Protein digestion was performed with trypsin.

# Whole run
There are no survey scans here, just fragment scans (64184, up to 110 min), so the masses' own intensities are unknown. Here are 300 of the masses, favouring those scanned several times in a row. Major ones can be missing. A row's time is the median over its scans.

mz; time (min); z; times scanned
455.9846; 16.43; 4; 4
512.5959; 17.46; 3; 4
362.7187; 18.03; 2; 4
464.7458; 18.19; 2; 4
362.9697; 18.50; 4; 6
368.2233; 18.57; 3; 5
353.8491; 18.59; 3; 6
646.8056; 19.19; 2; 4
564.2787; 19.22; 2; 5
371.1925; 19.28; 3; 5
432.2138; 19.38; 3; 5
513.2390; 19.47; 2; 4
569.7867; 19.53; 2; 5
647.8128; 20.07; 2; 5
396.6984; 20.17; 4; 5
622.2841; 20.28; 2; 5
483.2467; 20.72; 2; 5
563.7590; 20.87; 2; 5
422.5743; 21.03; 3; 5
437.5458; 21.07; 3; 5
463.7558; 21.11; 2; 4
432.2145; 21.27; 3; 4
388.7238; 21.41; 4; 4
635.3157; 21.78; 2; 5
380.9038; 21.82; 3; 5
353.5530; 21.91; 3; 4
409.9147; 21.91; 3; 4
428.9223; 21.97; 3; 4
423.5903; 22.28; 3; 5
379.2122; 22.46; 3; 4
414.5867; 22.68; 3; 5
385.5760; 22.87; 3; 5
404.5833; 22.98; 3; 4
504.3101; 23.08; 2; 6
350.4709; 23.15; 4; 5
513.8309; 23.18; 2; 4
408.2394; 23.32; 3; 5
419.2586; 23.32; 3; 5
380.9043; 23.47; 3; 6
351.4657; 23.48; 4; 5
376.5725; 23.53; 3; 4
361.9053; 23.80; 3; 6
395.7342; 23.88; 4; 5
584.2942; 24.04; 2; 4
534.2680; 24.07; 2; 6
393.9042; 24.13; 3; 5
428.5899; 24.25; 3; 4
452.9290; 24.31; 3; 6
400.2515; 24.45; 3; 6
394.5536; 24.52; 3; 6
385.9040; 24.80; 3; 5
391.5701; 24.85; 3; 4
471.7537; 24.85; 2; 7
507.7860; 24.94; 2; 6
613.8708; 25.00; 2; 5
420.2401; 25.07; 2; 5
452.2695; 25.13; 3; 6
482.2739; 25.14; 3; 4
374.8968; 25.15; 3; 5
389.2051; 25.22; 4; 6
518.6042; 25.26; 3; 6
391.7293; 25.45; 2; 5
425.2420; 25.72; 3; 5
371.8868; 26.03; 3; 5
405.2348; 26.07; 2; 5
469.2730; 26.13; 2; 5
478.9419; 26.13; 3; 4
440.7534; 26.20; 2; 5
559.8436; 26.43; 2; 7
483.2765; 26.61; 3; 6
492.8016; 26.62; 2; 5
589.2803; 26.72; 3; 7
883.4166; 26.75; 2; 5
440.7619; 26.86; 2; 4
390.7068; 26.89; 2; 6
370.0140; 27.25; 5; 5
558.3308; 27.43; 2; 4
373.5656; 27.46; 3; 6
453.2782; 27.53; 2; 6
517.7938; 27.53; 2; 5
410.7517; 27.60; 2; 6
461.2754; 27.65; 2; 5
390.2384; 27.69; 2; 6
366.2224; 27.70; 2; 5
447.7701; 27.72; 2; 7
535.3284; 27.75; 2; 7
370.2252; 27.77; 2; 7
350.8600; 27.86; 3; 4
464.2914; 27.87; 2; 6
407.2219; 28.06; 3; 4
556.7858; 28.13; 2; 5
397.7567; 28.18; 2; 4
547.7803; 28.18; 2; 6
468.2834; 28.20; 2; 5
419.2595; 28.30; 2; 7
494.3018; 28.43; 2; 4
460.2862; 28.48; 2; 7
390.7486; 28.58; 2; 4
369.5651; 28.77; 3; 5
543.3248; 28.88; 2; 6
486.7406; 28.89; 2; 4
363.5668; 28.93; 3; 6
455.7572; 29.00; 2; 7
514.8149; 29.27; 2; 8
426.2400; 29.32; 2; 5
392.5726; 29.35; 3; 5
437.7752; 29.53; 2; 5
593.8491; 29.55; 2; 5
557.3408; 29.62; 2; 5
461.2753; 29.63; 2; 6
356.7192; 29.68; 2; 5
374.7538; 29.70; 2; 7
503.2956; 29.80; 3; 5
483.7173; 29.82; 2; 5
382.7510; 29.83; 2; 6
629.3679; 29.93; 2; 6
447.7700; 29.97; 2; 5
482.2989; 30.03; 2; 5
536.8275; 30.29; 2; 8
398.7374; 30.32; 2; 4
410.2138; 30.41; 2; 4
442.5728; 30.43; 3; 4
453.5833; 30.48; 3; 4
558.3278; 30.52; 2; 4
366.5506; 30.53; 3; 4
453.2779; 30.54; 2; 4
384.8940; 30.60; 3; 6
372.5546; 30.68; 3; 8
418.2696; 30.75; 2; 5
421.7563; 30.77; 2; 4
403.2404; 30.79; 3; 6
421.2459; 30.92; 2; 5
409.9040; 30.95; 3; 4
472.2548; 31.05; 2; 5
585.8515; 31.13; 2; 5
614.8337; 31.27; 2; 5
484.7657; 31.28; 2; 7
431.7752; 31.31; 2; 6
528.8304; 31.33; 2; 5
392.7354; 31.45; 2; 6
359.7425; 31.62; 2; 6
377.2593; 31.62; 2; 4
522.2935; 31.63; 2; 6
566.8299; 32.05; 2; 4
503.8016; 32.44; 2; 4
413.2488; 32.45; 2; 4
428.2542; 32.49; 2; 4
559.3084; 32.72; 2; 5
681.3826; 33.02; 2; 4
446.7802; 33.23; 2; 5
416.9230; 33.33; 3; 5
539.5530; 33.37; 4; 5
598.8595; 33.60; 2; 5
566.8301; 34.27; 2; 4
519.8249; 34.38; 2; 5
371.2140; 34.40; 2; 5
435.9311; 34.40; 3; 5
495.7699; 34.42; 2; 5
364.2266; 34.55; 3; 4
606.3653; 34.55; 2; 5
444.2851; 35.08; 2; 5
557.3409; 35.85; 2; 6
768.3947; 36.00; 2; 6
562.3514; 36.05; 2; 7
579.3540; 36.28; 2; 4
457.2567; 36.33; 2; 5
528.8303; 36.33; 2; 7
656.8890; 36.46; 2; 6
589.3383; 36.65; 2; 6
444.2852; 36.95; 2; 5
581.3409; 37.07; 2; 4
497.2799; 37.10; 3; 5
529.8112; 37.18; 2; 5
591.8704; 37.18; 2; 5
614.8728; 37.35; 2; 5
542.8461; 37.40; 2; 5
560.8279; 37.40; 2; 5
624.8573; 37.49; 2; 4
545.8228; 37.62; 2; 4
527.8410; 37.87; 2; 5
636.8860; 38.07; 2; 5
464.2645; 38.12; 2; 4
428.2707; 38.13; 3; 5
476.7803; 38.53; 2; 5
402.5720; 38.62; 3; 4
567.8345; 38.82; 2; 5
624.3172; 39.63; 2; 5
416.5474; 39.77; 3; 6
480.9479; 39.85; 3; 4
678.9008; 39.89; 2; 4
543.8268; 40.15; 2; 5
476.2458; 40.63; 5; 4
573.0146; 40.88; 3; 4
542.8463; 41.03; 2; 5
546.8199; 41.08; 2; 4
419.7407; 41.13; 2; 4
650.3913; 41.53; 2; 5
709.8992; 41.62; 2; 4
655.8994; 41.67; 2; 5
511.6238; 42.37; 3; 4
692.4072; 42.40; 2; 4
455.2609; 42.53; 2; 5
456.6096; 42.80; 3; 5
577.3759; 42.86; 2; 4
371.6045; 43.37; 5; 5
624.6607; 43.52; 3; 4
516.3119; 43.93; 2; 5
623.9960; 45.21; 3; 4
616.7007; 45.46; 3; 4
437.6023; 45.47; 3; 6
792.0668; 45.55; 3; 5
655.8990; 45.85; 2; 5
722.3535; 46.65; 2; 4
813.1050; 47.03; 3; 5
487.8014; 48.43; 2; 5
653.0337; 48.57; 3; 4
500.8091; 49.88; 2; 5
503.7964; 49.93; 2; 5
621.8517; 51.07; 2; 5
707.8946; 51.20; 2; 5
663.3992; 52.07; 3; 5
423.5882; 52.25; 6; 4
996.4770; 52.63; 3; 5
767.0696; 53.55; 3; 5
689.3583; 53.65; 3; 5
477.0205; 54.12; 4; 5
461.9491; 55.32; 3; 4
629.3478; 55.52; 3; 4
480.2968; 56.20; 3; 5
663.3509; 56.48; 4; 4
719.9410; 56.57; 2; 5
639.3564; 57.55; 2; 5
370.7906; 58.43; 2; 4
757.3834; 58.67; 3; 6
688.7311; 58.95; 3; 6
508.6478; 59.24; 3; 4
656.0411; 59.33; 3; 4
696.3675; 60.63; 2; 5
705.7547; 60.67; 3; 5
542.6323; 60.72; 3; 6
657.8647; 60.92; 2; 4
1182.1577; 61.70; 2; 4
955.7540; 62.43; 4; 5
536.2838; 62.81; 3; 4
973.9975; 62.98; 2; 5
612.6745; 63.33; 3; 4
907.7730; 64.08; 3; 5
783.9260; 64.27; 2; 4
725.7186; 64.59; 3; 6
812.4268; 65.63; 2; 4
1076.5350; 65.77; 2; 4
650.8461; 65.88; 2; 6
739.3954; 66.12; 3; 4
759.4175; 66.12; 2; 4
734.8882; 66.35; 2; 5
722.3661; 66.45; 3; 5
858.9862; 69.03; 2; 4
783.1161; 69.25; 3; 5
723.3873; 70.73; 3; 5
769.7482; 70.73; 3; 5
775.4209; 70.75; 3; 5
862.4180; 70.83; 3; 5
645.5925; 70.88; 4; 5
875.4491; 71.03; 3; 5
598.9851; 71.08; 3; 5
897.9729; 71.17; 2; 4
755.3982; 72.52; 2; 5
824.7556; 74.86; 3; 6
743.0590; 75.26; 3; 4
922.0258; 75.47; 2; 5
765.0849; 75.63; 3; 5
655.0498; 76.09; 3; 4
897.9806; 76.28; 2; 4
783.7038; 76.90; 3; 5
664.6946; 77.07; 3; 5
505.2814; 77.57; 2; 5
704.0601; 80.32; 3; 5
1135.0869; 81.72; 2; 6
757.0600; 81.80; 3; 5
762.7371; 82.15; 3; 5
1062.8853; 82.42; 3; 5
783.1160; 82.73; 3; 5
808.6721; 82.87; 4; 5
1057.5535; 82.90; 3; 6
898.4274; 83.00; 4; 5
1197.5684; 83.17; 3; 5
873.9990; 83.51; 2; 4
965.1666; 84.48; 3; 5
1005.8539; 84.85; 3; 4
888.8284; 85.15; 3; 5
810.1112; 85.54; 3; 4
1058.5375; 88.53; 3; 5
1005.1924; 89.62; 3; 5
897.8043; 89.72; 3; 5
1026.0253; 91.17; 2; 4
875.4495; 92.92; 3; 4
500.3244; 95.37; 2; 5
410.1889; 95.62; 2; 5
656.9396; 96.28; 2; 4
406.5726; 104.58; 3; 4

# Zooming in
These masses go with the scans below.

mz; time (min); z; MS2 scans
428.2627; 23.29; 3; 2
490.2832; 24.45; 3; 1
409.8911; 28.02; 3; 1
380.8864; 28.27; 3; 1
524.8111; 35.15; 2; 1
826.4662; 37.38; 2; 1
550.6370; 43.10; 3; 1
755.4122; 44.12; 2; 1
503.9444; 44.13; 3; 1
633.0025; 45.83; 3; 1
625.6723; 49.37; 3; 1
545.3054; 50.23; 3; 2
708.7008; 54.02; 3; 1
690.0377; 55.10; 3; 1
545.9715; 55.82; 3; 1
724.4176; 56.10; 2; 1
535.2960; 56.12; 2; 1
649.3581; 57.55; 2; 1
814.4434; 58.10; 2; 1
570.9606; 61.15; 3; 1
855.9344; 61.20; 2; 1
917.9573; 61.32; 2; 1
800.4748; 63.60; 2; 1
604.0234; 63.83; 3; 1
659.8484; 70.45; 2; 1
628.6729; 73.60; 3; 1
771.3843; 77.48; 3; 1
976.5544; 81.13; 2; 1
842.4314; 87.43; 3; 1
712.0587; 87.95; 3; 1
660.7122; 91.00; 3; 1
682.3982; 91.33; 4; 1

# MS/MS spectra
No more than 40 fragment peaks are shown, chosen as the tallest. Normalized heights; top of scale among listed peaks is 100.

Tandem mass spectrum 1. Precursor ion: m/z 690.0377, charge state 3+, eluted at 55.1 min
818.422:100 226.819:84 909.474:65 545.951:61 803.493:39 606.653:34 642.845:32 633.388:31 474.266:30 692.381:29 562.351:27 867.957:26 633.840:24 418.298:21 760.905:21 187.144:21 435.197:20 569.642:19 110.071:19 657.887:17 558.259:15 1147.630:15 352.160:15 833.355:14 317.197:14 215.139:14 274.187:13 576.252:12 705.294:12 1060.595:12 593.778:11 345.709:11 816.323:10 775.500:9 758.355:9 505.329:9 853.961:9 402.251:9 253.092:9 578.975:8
Best candidate: (tmtpro)-ISGAGIQESHVHDVTIT
P(correct): 99%
Could also be: n/a
What each peak is: 110.071 [imm(H)] | 215.139 [y2-H2O] | 253.092 [int HD] | 352.160 [int VHD] | 418.298 [b1] | 505.329 [b2] | 562.351 [b3] | 633.388 [b4] | 633.840 [b10-H2O^2] | 642.845 [b10^2] | 692.381 [b11^2] | 760.905 [b12^2] | 775.500 [a6] | 803.493 [b6] | 818.422 [b13^2] | 867.957 [b14^2] | 909.474 [b15-H2O^2] | 1060.595 [b8] | 1147.630 [b9]

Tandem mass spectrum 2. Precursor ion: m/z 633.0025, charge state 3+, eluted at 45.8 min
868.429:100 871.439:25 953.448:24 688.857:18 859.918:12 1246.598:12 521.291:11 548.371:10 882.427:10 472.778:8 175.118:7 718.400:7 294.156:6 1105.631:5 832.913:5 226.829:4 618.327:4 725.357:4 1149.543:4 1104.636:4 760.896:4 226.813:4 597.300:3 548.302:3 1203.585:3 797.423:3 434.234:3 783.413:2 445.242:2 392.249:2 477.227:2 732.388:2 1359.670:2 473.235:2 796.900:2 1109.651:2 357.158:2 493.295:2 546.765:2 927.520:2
Best candidate: (tmtpro)-SELPGRPMQYGTTR
P(correct): 99%
Could also be: n/a
What each peak is: 175.118 [y1] | 357.158 [int PMQ] | 392.249 [b1] | 434.234 [y4] | 472.778 [b6^2] | 477.227 [y8^2] | 493.295 [a2] | 521.291 [b2] | 546.765 [y9-NH3^2] | 597.300 [y5] | 688.857 [y12^2] | 725.357 [y6] | 732.388 [b10^2] | 760.896 [b11^2] | 927.520 [b6-NH3] | 953.448 [y8] | 1149.543 [y10-NH3] | 1246.598 [y11-NH3] | 1359.670 [y12-NH3]

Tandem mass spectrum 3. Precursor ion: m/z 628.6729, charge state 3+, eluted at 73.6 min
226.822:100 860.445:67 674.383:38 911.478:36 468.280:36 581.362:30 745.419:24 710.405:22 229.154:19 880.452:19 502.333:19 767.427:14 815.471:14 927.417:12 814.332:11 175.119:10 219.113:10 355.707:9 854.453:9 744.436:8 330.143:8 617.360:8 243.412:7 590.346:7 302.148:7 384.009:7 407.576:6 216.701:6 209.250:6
Best candidate: (tmtpro)-YLEGSGLDAGDTLIR
P(correct): 99%
Could also be: n/a
What each peak is: 175.119 [y1] | 468.280 [b1] | 502.333 [y4] | 581.362 [b2] | 617.360 [y5] | 674.383 [y6] | 710.405 [b3] | 745.419 [y7] | 767.427 [b4] | 854.453 [b5] | 860.445 [y8] | 911.478 [b6]

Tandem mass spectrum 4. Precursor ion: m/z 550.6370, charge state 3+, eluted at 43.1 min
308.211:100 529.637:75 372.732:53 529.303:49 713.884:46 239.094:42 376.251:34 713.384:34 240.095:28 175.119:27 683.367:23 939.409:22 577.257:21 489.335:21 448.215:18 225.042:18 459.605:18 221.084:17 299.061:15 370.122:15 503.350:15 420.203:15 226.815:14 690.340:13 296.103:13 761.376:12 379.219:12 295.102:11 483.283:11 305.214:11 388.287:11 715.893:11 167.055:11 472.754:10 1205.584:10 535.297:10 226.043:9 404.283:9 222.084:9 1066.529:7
Best candidate: (tmtpro)-VVPNDREITM(ox)R
P(correct): 90%
Could also be: n/a
What each peak is: 175.119 [y1] | 305.214 [tag ion] | 404.283 [b1] | 503.350 [b2] | 529.303 [parent-CH4SO^3] | 529.637 [parent-CH4SO^3 13C]

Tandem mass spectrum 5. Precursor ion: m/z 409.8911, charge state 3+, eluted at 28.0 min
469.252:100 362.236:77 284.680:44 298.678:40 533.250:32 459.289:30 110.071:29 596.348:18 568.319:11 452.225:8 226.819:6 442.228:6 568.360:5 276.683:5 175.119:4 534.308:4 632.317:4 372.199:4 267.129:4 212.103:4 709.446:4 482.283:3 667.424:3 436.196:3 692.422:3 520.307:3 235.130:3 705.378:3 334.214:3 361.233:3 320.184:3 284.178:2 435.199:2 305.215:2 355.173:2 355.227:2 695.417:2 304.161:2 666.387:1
Best candidate: (tmtpro)-GPHVPNM(ox)R
P(correct): 99%
Could also be: n/a
What each peak is: 110.071 [imm(H)] | 175.119 [y1] | 212.103 [int PN] | 235.130 [y4-CH4SO^2] | 267.129 [y4^2] | 298.678 [b3^2] | 305.215 [tag ion] | 362.236 [b1] | 372.199 [y3-CH4SO] | 436.196 [y3] | 459.289 [b2] | 469.252 [y4-CH4SO] | 533.250 [y4] | 568.319 [y5-CH4SO] | 596.348 [b3] | 632.317 [y5] | 667.424 [a4] | 695.417 [b4] | 705.378 [y6-CH4SO]

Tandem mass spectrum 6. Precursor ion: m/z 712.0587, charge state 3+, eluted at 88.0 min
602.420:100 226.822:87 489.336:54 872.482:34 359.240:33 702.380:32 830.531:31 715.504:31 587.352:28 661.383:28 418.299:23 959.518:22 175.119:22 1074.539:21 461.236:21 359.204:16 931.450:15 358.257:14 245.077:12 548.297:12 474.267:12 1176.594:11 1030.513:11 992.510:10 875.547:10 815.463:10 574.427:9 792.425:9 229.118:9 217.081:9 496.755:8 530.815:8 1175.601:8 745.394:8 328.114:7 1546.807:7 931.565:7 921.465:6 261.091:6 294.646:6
Best candidate: (tmtpro)-LALLDETDSGLDIDALR
P(correct): 99%
Could also be: n/a
What each peak is: 175.119 [y1] | 217.081 [int TD] | 229.118 [int LD] | 245.077 [int DE] | 359.240 [y3] | 418.299 [b1] | 474.267 [y4] | 489.336 [b2] | 574.427 [a3] | 587.352 [y5] | 602.420 [b3] | 702.380 [y6] | 715.504 [b4] | 815.463 [y7] | 830.531 [b5] | 872.482 [y8] | 959.518 [y9] | 1074.539 [y10] | 1175.601 [y11] | 1176.594 [y11 13C]

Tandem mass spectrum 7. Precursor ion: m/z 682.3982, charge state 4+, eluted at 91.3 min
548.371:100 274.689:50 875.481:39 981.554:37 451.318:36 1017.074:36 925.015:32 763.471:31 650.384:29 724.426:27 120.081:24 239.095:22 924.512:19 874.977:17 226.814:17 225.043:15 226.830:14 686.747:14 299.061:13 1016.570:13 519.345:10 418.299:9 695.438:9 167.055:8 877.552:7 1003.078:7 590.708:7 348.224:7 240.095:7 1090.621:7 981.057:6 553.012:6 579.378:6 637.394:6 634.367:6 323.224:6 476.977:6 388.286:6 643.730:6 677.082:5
Best candidate: (tmtpro)-LTMLLTGTDNIRDVIAFPK(tmtpro)
P(correct): 99%
Could also be: n/a
What each peak is: 120.081 [imm(F)] | 274.689 [y2^2] | 348.224 [y3^2] | 418.299 [b1] | 451.318 [y1] | 519.345 [b2] | 548.371 [y2] | 650.384 [b3] | 695.438 [y3] | 763.471 [b4] | 874.977 [b13^2] | 924.512 [b14^2] | 925.015 [b14^2 13C] | 981.057 [b15^2] | 1016.570 [b16^2]

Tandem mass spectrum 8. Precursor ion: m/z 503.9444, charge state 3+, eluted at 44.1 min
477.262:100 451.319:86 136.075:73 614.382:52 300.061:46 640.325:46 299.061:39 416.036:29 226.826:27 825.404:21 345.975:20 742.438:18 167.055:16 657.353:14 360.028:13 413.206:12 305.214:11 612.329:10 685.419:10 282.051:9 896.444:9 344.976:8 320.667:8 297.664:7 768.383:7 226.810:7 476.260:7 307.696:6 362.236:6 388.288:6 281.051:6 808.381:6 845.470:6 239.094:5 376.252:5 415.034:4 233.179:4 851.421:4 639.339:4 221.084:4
Best candidate: (tmtpro)-GDYQGAYK(tmtpro)
P(correct): 99%
Could also be: n/a
What each peak is: 136.075 [imm(Y)] | 305.214 [tag ion] | 307.696 [y2^2] | 362.236 [b1] | 451.319 [y1] | 477.262 [b2] | 612.329 [a3] | 614.382 [y2] | 640.325 [b3] | 685.419 [y3] | 742.438 [y4] | 768.383 [b4] | 808.381 [b5-NH3] | 825.404 [b5] | 896.444 [b6]

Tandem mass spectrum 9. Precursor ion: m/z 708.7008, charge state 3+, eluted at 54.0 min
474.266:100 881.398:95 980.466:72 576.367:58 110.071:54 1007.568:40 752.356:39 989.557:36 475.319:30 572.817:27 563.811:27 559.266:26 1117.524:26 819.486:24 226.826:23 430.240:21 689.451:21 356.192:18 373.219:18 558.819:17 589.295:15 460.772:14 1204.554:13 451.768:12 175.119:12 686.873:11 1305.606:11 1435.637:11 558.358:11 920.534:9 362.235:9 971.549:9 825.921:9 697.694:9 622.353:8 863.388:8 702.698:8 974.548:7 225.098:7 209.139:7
Best candidate: unknown

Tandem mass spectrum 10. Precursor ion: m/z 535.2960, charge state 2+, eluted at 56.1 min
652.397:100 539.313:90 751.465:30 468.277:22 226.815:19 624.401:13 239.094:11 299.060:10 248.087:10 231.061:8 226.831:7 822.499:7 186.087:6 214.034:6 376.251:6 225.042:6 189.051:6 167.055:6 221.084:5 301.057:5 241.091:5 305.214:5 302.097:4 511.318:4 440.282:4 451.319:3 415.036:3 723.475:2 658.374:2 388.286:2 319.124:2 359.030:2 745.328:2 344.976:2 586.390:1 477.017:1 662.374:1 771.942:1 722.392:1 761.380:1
Best candidate: (tmtpro)-YAIVAND
P(correct): 95%
Could also be: n/a
What each peak is: 186.087 [int AN] | 231.061 [y2-NH3] | 248.087 [y2] | 302.097 [y3-NH3] | 305.214 [tag ion] | 319.124 [y3] | 440.282 [a1] | 468.277 [b1] | 511.318 [a2] | 539.313 [b2] | 624.401 [a3] | 652.397 [b3] | 723.475 [a4] | 751.465 [b4] | 822.499 [b5]

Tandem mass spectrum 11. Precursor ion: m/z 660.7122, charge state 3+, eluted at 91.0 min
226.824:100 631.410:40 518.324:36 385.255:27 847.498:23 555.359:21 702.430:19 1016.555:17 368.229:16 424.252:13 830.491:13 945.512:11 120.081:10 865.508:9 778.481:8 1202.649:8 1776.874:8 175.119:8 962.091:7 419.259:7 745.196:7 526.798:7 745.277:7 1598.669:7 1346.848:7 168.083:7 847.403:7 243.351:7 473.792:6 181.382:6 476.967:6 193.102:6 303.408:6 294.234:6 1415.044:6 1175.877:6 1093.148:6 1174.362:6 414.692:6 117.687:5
Best candidate: (tmtpro)-GGVIFSVADQFGIPIR
P(correct): 99%
Could also be: n/a
What each peak is: 120.081 [imm(F)] | 175.119 [y1] | 368.229 [y3-NH3] | 385.255 [y3] | 419.259 [b2] | 518.324 [b3] | 555.359 [y5] | 631.410 [b4] | 702.430 [y6] | 778.481 [b5] | 830.491 [y7] | 847.498 [b6-H2O] | 865.508 [b6] | 945.512 [y8] | 1016.555 [y9] | 1202.649 [y11]

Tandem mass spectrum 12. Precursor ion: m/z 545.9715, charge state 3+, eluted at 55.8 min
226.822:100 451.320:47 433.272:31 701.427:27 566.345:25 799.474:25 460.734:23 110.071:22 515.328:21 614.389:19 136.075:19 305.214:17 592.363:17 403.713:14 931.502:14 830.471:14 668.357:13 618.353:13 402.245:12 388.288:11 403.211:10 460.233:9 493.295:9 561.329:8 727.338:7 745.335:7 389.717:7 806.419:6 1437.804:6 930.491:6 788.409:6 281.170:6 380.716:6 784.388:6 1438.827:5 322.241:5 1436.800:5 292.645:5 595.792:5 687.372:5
Best candidate: (tmtpro)-QQGSTESVLNLR
P(correct): 99%
Could also be: n/a
What each peak is: 305.214 [tag ion] | 402.245 [y3] | 433.272 [b1] | 515.328 [y4] | 561.329 [b2] | 614.389 [y5] | 618.353 [b3] | 687.372 [b4-H2O] | 701.427 [y6] | 788.409 [b5-H2O] | 806.419 [b5] | 830.471 [y7]

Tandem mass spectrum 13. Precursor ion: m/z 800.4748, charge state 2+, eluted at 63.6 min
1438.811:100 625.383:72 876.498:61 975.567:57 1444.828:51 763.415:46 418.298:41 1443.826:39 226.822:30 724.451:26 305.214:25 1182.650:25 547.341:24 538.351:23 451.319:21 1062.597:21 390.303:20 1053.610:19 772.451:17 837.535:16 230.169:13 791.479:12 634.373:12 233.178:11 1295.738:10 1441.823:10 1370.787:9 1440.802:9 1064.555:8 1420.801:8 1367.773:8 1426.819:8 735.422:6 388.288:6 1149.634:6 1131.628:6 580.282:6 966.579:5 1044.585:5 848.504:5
Best candidate: (tmtpro)-IESELVSSK(tmtpro)
P(correct): 99%
Could also be: n/a
What each peak is: 305.214 [tag ion] | 390.303 [a1] | 418.298 [b1] | 451.319 [y1] | 538.351 [y2] | 547.341 [b2] | 625.383 [y3] | 634.373 [b3] | 724.451 [y4] | 735.422 [a4] | 763.415 [b4] | 837.535 [y5] | 848.504 [a5] | 876.498 [b5] | 966.579 [y6] | 975.567 [b6] | 1044.585 [b7-H2O] | 1053.610 [y7] | 1062.597 [b7] | 1131.628 [b8-H2O] | 1149.634 [b8] | 1182.650 [y8]

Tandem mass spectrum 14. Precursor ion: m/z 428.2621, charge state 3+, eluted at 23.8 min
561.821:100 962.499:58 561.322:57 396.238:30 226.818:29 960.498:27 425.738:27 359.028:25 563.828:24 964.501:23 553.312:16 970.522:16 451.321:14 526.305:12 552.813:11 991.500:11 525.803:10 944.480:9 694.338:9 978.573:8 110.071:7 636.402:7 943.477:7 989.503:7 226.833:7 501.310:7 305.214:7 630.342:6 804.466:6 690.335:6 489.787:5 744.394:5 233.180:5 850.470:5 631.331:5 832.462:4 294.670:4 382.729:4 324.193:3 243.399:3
Best candidate: no confident match

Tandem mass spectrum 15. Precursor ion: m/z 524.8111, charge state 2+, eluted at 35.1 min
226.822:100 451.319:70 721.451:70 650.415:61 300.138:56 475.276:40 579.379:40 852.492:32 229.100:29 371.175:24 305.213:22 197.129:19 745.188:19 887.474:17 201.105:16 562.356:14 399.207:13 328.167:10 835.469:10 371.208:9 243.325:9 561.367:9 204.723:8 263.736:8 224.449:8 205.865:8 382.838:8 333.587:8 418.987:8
Best candidate: VPMAAQK(tmtpro)
P(correct): 99%
Could also be: n/a
What each peak is: 197.129 [b2] | 201.105 [int PM-CO] | 229.100 [int PM] | 300.138 [int PMA] | 305.213 [tag ion] | 328.167 [b3] | 371.175 [int PMAA] | 371.208 [a4] | 399.207 [b4] | 451.319 [y1] | 475.276 [y6^2] | 561.367 [y2-H2O] | 562.356 [y2-NH3] | 579.379 [y2] | 650.415 [y3] | 721.451 [y4] | 835.469 [y5-NH3] | 852.492 [y5]

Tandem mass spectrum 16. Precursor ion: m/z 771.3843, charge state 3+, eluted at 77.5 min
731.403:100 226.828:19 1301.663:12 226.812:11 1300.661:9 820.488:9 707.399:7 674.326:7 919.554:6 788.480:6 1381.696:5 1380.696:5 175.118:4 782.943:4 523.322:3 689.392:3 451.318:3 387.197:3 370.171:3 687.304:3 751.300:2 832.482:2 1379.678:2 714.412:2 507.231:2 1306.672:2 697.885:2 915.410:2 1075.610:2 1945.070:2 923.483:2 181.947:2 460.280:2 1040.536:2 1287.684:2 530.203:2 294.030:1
Best candidate: (tmtpro)-FAPSLVVEDADIDEGM(ox)QR
P(correct): 90%
Could also be: n/a
What each peak is: 175.118 [y1] | 507.231 [y4] | 523.322 [b2] | 687.304 [y6-CH4SO] | 689.392 [b4-H2O] | 707.399 [b4] | 751.300 [y6] | 820.488 [b5] | 915.410 [y8-CH4SO] | 919.554 [b6]

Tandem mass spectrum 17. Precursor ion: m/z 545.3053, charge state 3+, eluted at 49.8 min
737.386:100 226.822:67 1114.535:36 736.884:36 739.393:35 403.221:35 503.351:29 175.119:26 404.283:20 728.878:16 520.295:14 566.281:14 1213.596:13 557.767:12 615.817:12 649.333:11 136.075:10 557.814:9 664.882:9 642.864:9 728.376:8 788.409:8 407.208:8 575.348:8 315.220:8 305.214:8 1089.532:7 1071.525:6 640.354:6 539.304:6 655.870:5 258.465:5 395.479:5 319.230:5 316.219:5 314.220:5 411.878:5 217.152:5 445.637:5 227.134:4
Relative to scan 4, this peptide measures about 16.00 Da lighter. Shared peaks include scan 4's b1, b2 and y1.
Best candidate: (tmtpro)-VVPNDREITMR
P(correct): 99%
Could also be: n/a
What each peak is: 175.119 [y1] | 305.214 [tag ion] | 403.221 [y6^2] | 404.283 [b1] | 407.208 [y3] | 503.351 [b2] | 520.295 [y4] | 539.304 [parent-H2O^3] | 557.767 [y9-NH3^2] | 557.814 [b7^2] | 566.281 [y9^2] | 615.817 [y10^2] | 649.333 [y5] | 655.870 [b9-H2O^2] | 664.882 [b9^2] | 788.409 [y6-NH3] | 1114.535 [y9-NH3] | 1213.596 [y10-NH3]

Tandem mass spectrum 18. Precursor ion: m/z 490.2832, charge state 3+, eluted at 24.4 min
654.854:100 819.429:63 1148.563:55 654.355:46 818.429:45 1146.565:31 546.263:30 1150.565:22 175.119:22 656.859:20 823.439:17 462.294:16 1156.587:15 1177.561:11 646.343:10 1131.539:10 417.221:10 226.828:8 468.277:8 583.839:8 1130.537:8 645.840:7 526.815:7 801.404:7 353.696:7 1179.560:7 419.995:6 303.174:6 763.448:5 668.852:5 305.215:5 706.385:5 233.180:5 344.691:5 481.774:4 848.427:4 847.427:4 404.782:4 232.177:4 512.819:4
Best candidate: (tmtpro)-AK(tmtpro)DENQR
P(correct): 98%
Could also be: n/a
What each peak is: 175.119 [y1] | 305.215 [tag ion] | 404.782 [b2^2] | 417.221 [y3] | 462.294 [b3^2] | 526.815 [b4^2] | 546.263 [y4] | 583.839 [b5^2]

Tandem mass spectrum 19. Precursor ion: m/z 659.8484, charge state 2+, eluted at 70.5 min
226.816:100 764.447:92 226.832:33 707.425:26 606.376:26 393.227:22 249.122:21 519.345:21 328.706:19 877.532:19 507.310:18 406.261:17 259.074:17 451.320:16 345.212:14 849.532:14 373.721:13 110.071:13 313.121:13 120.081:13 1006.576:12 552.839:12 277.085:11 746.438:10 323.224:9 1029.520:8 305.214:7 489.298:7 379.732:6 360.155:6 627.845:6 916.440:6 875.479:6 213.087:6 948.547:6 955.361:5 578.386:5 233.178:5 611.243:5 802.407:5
Best candidate: (tmtpro)-TTVTGIEM(ox)F
P(correct): 99%
Could also be: n/a
What each peak is: 120.081 [imm(F)] | 249.122 [y2-CH4SO] | 305.214 [tag ion] | 313.121 [y2] | 406.261 [b1] | 489.298 [b2-H2O] | 507.310 [b2] | 578.386 [a3] | 606.376 [b3] | 627.845 [parent-CH4SO^2] | 707.425 [b4] | 746.438 [b5-H2O] | 764.447 [b5] | 849.532 [a6] | 877.532 [b6] | 1006.576 [b7]

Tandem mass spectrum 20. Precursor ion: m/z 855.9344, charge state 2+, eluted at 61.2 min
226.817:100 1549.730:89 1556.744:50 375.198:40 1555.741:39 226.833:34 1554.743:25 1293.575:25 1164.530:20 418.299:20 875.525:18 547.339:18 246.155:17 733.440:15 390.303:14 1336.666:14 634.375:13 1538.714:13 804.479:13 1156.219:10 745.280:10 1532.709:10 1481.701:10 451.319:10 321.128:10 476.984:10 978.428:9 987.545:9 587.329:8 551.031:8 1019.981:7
Best candidate: (tmtpro)-LESVAAMSQDEAR
P(correct): 99%
Could also be: n/a
What each peak is: 246.155 [y2] | 375.198 [y3] | 390.303 [a1] | 418.299 [b1] | 547.339 [b2] | 634.375 [b3] | 733.440 [b4] | 804.479 [b5] | 875.525 [b6] | 978.428 [y9] | 1164.530 [y11] | 1293.575 [y12] | 1336.666 [b10]

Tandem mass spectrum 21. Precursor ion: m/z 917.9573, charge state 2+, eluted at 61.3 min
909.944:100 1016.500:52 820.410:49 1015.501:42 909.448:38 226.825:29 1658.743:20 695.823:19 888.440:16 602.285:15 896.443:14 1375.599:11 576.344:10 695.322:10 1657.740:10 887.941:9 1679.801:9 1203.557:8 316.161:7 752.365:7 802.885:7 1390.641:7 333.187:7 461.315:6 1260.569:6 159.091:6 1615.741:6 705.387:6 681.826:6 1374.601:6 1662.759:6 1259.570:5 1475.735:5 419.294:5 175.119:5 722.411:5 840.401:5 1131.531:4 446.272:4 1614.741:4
Best candidate: (tmtpro)-RDEDGYYWITGR
P(correct): 99%
Could also be: n/a
What each peak is: 159.091 [imm(W)] | 175.119 [y1] | 316.161 [y3-NH3] | 333.187 [y3] | 446.272 [y4] | 461.315 [b1] | 576.344 [b2] | 602.285 [b7^2] | 695.322 [b8^2] | 705.387 [b3] | 820.410 [b4] | 909.448 [parent-NH3^2] | 1015.501 [y8] | 1016.500 [y8 13C] | 1203.557 [b7] | 1259.570 [y10] | 1260.569 [y10 13C] | 1374.601 [y11]

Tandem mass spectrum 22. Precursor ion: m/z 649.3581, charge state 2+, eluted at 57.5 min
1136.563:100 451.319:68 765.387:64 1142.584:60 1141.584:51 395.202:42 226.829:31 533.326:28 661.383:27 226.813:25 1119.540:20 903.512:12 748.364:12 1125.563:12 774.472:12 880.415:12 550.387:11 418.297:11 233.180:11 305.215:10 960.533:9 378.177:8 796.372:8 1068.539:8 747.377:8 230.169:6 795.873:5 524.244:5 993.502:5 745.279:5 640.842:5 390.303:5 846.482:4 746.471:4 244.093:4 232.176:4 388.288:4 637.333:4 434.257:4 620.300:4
Best candidate: (tmtpro)-LDQIEGYR
P(correct): 99%
Could also be: n/a
What each peak is: 305.215 [tag ion] | 378.177 [y3-NH3] | 390.303 [a1] | 395.202 [y3] | 418.297 [b1] | 524.244 [y4] | 533.326 [b2] | 620.300 [y5-NH3] | 637.333 [y5] | 640.842 [parent-NH3^2] | 661.383 [b3] | 746.471 [a4] | 747.377 [y6-H2O] | 748.364 [y6-NH3] | 765.387 [y6] | 774.472 [b4] | 880.415 [y7] | 903.512 [b5] | 960.533 [b6]

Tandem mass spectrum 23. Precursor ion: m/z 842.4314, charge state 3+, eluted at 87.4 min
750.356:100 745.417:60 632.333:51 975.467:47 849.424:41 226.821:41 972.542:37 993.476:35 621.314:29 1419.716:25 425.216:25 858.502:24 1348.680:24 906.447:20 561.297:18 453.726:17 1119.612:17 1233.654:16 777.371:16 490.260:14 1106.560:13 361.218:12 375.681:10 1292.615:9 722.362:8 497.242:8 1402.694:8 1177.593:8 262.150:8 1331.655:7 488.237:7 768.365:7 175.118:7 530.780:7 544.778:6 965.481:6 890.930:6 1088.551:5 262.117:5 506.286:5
Best candidate: (tmtpro)-SNDEVGSLADNFNIIAAEVSR
P(correct): 99%
Could also be: n/a
What each peak is: 175.118 [y1] | 262.117 [int NF] | 262.150 [y2] | 361.218 [y3] | 490.260 [y4] | 506.286 [b2] | 561.297 [y5] | 621.314 [b3] | 632.333 [y6] | 722.362 [a4] | 745.417 [y7] | 750.356 [b4] | 849.424 [b5] | 858.502 [y8] | 906.447 [b6] | 965.481 [a7] | 972.542 [y9] | 975.467 [b7-H2O] | 993.476 [b7] | 1088.551 [b8-H2O] | 1106.560 [b8] | 1119.612 [y10] | 1177.593 [b9] | 1233.654 [y11] | 1292.615 [b10] | 1331.655 [y12-NH3] | 1348.680 [y12] | 1402.694 [y13-NH3] | 1419.716 [y13]

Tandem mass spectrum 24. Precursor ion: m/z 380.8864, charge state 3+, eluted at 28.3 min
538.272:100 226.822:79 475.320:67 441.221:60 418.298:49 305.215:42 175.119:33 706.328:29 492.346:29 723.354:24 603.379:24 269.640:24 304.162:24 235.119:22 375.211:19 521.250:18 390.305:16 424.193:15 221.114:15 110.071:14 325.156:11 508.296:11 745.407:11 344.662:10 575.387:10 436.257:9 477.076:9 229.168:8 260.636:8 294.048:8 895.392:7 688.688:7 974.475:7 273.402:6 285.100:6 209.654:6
Best candidate: (tmtpro)-LGQPHER
P(correct): 99%
Could also be: n/a
What each peak is: 110.071 [imm(H)] | 175.119 [y1] | 221.114 [y3^2] | 235.119 [int PH] | 260.636 [y4-H2O^2] | 269.640 [y4^2] | 304.162 [y2] | 305.215 [tag ion] | 325.156 [y5-NH3^2] | 375.211 [parent-NH3^3] | 390.305 [a1] | 418.298 [b1] | 424.193 [y3-NH3] | 441.221 [y3] | 475.320 [b2] | 521.250 [y4-NH3] | 538.272 [y4] | 575.387 [a3] | 603.379 [b3] | 706.328 [y6-NH3] | 723.354 [y6]

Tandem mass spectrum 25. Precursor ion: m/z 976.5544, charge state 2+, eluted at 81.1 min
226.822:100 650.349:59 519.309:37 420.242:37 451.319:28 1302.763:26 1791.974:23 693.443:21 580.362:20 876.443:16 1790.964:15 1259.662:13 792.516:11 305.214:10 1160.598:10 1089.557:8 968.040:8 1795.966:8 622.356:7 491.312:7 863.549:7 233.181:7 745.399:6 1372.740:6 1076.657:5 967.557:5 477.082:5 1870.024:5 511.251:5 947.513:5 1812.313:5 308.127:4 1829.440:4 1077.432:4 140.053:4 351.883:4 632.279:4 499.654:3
Best candidate: (tmtpro)-DVMPEVNAVLEK(tmtpro)
P(correct): 99%
Could also be: n/a
What each peak is: 305.214 [tag ion] | 420.242 [b1] | 451.319 [y1] | 491.312 [a2] | 511.251 [int PEVNA] | 519.309 [b2] | 580.362 [y2] | 622.356 [a3] | 650.349 [b3] | 693.443 [y3] | 792.516 [y4] | 863.549 [y5] | 876.443 [b5] | 967.557 [parent-H2O^2] | 968.040 [parent-NH3^2] | 1076.657 [y7] | 1089.557 [b7] | 1160.598 [b8] | 1259.662 [b9] | 1302.763 [y9] | 1372.740 [b10]

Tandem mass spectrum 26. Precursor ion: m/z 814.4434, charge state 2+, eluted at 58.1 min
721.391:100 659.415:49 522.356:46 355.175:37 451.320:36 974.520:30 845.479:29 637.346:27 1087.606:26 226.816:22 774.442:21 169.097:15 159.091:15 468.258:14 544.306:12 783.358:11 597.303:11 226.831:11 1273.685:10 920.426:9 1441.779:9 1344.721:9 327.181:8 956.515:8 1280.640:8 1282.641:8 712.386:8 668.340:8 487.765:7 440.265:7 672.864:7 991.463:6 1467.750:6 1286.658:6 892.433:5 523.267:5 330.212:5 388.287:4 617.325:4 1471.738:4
Best candidate: SVPAWLEADHAK(tmtpro)
P(correct): 99%
Could also be: n/a
What each peak is: 159.091 [imm(W)] | 169.097 [b2-H2O] | 355.175 [int PAW] | 451.320 [y1] | 468.258 [int PAWL] | 487.765 [y6^2] | 522.356 [y2] | 523.267 [b5-H2O] | 544.306 [y7^2] | 597.303 [int PAWLE] | 637.346 [y8^2] | 659.415 [y3] | 668.340 [int PAWLEA] | 672.864 [y9^2] | 712.386 [y10-H2O^2] | 721.391 [y10^2] | 774.442 [y4] | 845.479 [y5] | 956.515 [y6-H2O] | 974.520 [y6] | 1087.606 [y7] | 1273.685 [y8] | 1344.721 [y9] | 1441.779 [y10]

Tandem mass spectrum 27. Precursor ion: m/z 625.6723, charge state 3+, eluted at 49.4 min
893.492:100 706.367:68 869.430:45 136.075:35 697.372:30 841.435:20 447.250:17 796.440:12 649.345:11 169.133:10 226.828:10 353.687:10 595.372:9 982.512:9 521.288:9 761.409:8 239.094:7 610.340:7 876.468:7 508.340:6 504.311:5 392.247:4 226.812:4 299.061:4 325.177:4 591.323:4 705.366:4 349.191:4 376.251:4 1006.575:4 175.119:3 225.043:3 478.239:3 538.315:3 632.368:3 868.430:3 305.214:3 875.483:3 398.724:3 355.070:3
Best candidate: (tmtpro)-SEQGYIPVSGHLQR
P(correct): 99%
Could also be: n/a
What each peak is: 136.075 [imm(Y)] | 175.119 [y1] | 305.214 [tag ion] | 349.191 [y6^2] | 392.247 [b1] | 398.724 [y7^2] | 447.250 [y8^2] | 478.239 [int PVSGH] | 521.288 [b2] | 591.323 [int PVSGHL] | 610.340 [y5] | 649.345 [b3] | 697.372 [y6] | 706.367 [b4] | 796.440 [y7] | 841.435 [a5] | 869.430 [b5] | 875.483 [y8-H2O] | 876.468 [y8-NH3] | 893.492 [y8] | 982.512 [b6] | 1006.575 [y9]

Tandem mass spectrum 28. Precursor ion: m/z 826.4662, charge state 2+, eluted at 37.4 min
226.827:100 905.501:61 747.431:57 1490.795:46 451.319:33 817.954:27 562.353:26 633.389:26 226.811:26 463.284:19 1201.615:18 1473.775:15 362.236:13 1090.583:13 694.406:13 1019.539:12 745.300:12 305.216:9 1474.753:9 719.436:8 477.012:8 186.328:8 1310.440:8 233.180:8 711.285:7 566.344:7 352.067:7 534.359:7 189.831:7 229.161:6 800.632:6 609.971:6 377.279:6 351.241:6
Best candidate: (tmtpro)-GTVANPNQDK(tmtpro)
P(correct): 99%
Could also be: n/a
What each peak is: 305.216 [tag ion] | 362.236 [b1] | 451.319 [y1] | 463.284 [b2] | 534.359 [a3] | 562.353 [b3] | 566.344 [y2] | 633.389 [b4] | 694.406 [y3] | 719.436 [a5] | 747.431 [b5] | 817.954 [parent-NH3^2] | 905.501 [y5] | 1019.539 [y6] | 1090.583 [y7] | 1201.615 [b9]

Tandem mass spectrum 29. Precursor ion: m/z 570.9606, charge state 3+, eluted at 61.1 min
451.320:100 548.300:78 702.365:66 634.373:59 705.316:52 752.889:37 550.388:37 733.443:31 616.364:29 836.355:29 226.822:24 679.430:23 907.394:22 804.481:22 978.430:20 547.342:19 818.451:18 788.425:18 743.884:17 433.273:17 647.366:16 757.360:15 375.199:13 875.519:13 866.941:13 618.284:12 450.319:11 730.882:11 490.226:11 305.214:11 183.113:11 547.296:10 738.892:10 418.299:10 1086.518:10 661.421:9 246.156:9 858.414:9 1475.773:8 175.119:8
Same neutral mass as scan 20, in a different charge state and at about the same time. The peaks in common include that scan's b2, b3, b4, b5, b6, y2, y3 and y9.
Best candidate: (tmtpro)-LESVAAMSQDEAR
P(correct): 99%
Could also be: n/a
What each peak is: 175.119 [y1] | 246.156 [y2] | 305.214 [tag ion] | 375.199 [y3] | 418.299 [b1] | 490.226 [y4] | 547.342 [b2] | 616.364 [b3-H2O] | 618.284 [y5] | 634.373 [b3] | 705.316 [y6] | 733.443 [b4] | 804.481 [b5] | 836.355 [y7] | 875.519 [b6] | 907.394 [y8] | 978.430 [y9]

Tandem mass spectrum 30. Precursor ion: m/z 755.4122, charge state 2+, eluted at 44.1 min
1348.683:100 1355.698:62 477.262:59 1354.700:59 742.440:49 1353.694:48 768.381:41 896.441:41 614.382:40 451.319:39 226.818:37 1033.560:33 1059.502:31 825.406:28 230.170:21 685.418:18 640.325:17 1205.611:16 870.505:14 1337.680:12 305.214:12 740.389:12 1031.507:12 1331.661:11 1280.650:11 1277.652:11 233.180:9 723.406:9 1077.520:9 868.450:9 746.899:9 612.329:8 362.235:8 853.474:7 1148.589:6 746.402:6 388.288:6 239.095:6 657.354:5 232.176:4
The same neutral mass as scan 8, in a different charge state and at about the same time. The peaks in common include scan 8's b3, b4, b5, b6, y1, y2, y3 and y4.
Best candidate: (tmtpro)-GDYQGAYK(tmtpro)
P(correct): 99%
Could also be: n/a
What each peak is: 305.214 [tag ion] | 362.235 [b1] | 451.319 [y1] | 477.262 [b2] | 612.329 [a3] | 614.382 [y2] | 640.325 [b3] | 685.418 [y3] | 740.389 [a4] | 742.440 [y4] | 746.402 [parent-H2O^2] | 746.899 [parent-NH3^2] | 768.381 [b4] | 825.406 [b5] | 853.474 [y5-NH3] | 868.450 [a6] | 870.505 [y5] | 896.441 [b6] | 1031.507 [a7] | 1033.560 [y6] | 1059.502 [b7] | 1148.589 [y7]

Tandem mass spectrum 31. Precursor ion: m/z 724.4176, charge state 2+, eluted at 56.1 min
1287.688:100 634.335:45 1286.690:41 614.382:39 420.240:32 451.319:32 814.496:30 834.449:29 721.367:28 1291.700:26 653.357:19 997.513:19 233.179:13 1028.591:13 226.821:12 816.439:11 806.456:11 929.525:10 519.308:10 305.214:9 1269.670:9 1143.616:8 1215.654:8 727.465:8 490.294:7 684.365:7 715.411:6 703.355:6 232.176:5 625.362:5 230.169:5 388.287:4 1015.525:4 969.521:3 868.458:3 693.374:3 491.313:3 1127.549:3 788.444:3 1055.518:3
Best candidate: (tmtpro)-DVDSIYK(tmtpro)
P(correct): 99%
Could also be: n/a
What each peak is: 305.214 [tag ion] | 420.240 [b1] | 451.319 [y1] | 491.313 [a2] | 519.308 [b2] | 614.382 [y2] | 634.335 [b3] | 693.374 [a4] | 703.355 [b4-H2O] | 715.411 [parent-H2O^2] | 721.367 [b4] | 727.465 [y3] | 806.456 [a5] | 814.496 [y4] | 816.439 [b5-H2O] | 834.449 [b5] | 929.525 [y5] | 969.521 [a6] | 997.513 [b6] | 1028.591 [y6]

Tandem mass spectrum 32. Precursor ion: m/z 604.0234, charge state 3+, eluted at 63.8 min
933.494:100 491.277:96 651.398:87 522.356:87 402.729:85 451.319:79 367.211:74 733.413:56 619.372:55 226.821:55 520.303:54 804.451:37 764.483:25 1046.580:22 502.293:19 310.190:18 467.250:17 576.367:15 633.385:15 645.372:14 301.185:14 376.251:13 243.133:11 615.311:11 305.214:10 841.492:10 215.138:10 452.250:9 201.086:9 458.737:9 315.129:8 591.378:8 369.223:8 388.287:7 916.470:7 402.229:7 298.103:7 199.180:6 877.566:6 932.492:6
Best candidate: (tmtpro)-AGSVNAELIEAK(tmtpro)
P(correct): 99%
Could also be: n/a
What each peak is: 201.086 [int AE] | 215.138 [int EL-CO] | 243.133 [int EL] | 305.214 [tag ion] | 315.129 [int NAE] | 376.251 [b1] | 451.319 [y1] | 502.293 [b3-H2O] | 520.303 [b3] | 522.356 [y2] | 591.378 [a4] | 619.372 [b4] | 633.385 [y3-H2O] | 651.398 [y3] | 733.413 [b5] | 764.483 [y4] | 804.451 [b6] | 877.566 [y5] | 916.470 [b7-NH3] | 933.494 [b7] | 1046.580 [b8]

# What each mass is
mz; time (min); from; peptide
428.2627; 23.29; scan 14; unassigned
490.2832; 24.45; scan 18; (tmtpro)-AK(tmtpro)DENQR
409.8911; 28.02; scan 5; (tmtpro)-GPHVPNM(ox)R
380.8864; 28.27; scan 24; (tmtpro)-LGQPHER
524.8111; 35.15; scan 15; VPMAAQK(tmtpro)
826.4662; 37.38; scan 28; (tmtpro)-GTVANPNQDK(tmtpro)
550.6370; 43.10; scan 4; (tmtpro)-VVPNDREITM(ox)R
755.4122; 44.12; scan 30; (tmtpro)-GDYQGAYK(tmtpro)
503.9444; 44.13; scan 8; (tmtpro)-GDYQGAYK(tmtpro)
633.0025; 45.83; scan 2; (tmtpro)-SELPGRPMQYGTTR
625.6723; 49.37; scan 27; (tmtpro)-SEQGYIPVSGHLQR
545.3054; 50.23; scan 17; (tmtpro)-VVPNDREITMR
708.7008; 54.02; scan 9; unassigned
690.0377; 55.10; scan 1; (tmtpro)-ISGAGIQESHVHDVTIT
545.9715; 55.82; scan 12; (tmtpro)-QQGSTESVLNLR
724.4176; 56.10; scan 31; (tmtpro)-DVDSIYK(tmtpro)
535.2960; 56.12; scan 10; (tmtpro)-YAIVAND
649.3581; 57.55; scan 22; (tmtpro)-LDQIEGYR
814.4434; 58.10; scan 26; SVPAWLEADHAK(tmtpro)
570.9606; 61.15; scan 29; (tmtpro)-LESVAAMSQDEAR
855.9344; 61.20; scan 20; (tmtpro)-LESVAAMSQDEAR
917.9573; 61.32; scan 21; (tmtpro)-RDEDGYYWITGR
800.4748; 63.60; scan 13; (tmtpro)-IESELVSSK(tmtpro)
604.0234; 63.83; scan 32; (tmtpro)-AGSVNAELIEAK(tmtpro)
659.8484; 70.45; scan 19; (tmtpro)-TTVTGIEM(ox)F
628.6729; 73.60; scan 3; (tmtpro)-YLEGSGLDAGDTLIR
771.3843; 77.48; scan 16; (tmtpro)-FAPSLVVEDADIDEGM(ox)QR
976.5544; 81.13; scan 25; (tmtpro)-DVMPEVNAVLEK(tmtpro)
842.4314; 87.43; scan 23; (tmtpro)-SNDEVGSLADNFNIIAAEVSR
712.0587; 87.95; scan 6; (tmtpro)-LALLDETDSGLDIDALR
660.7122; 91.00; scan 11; (tmtpro)-GGVIFSVADQFGIPIR
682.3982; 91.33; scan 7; (tmtpro)-LTMLLTGTDNIRDVIAFPK(tmtpro)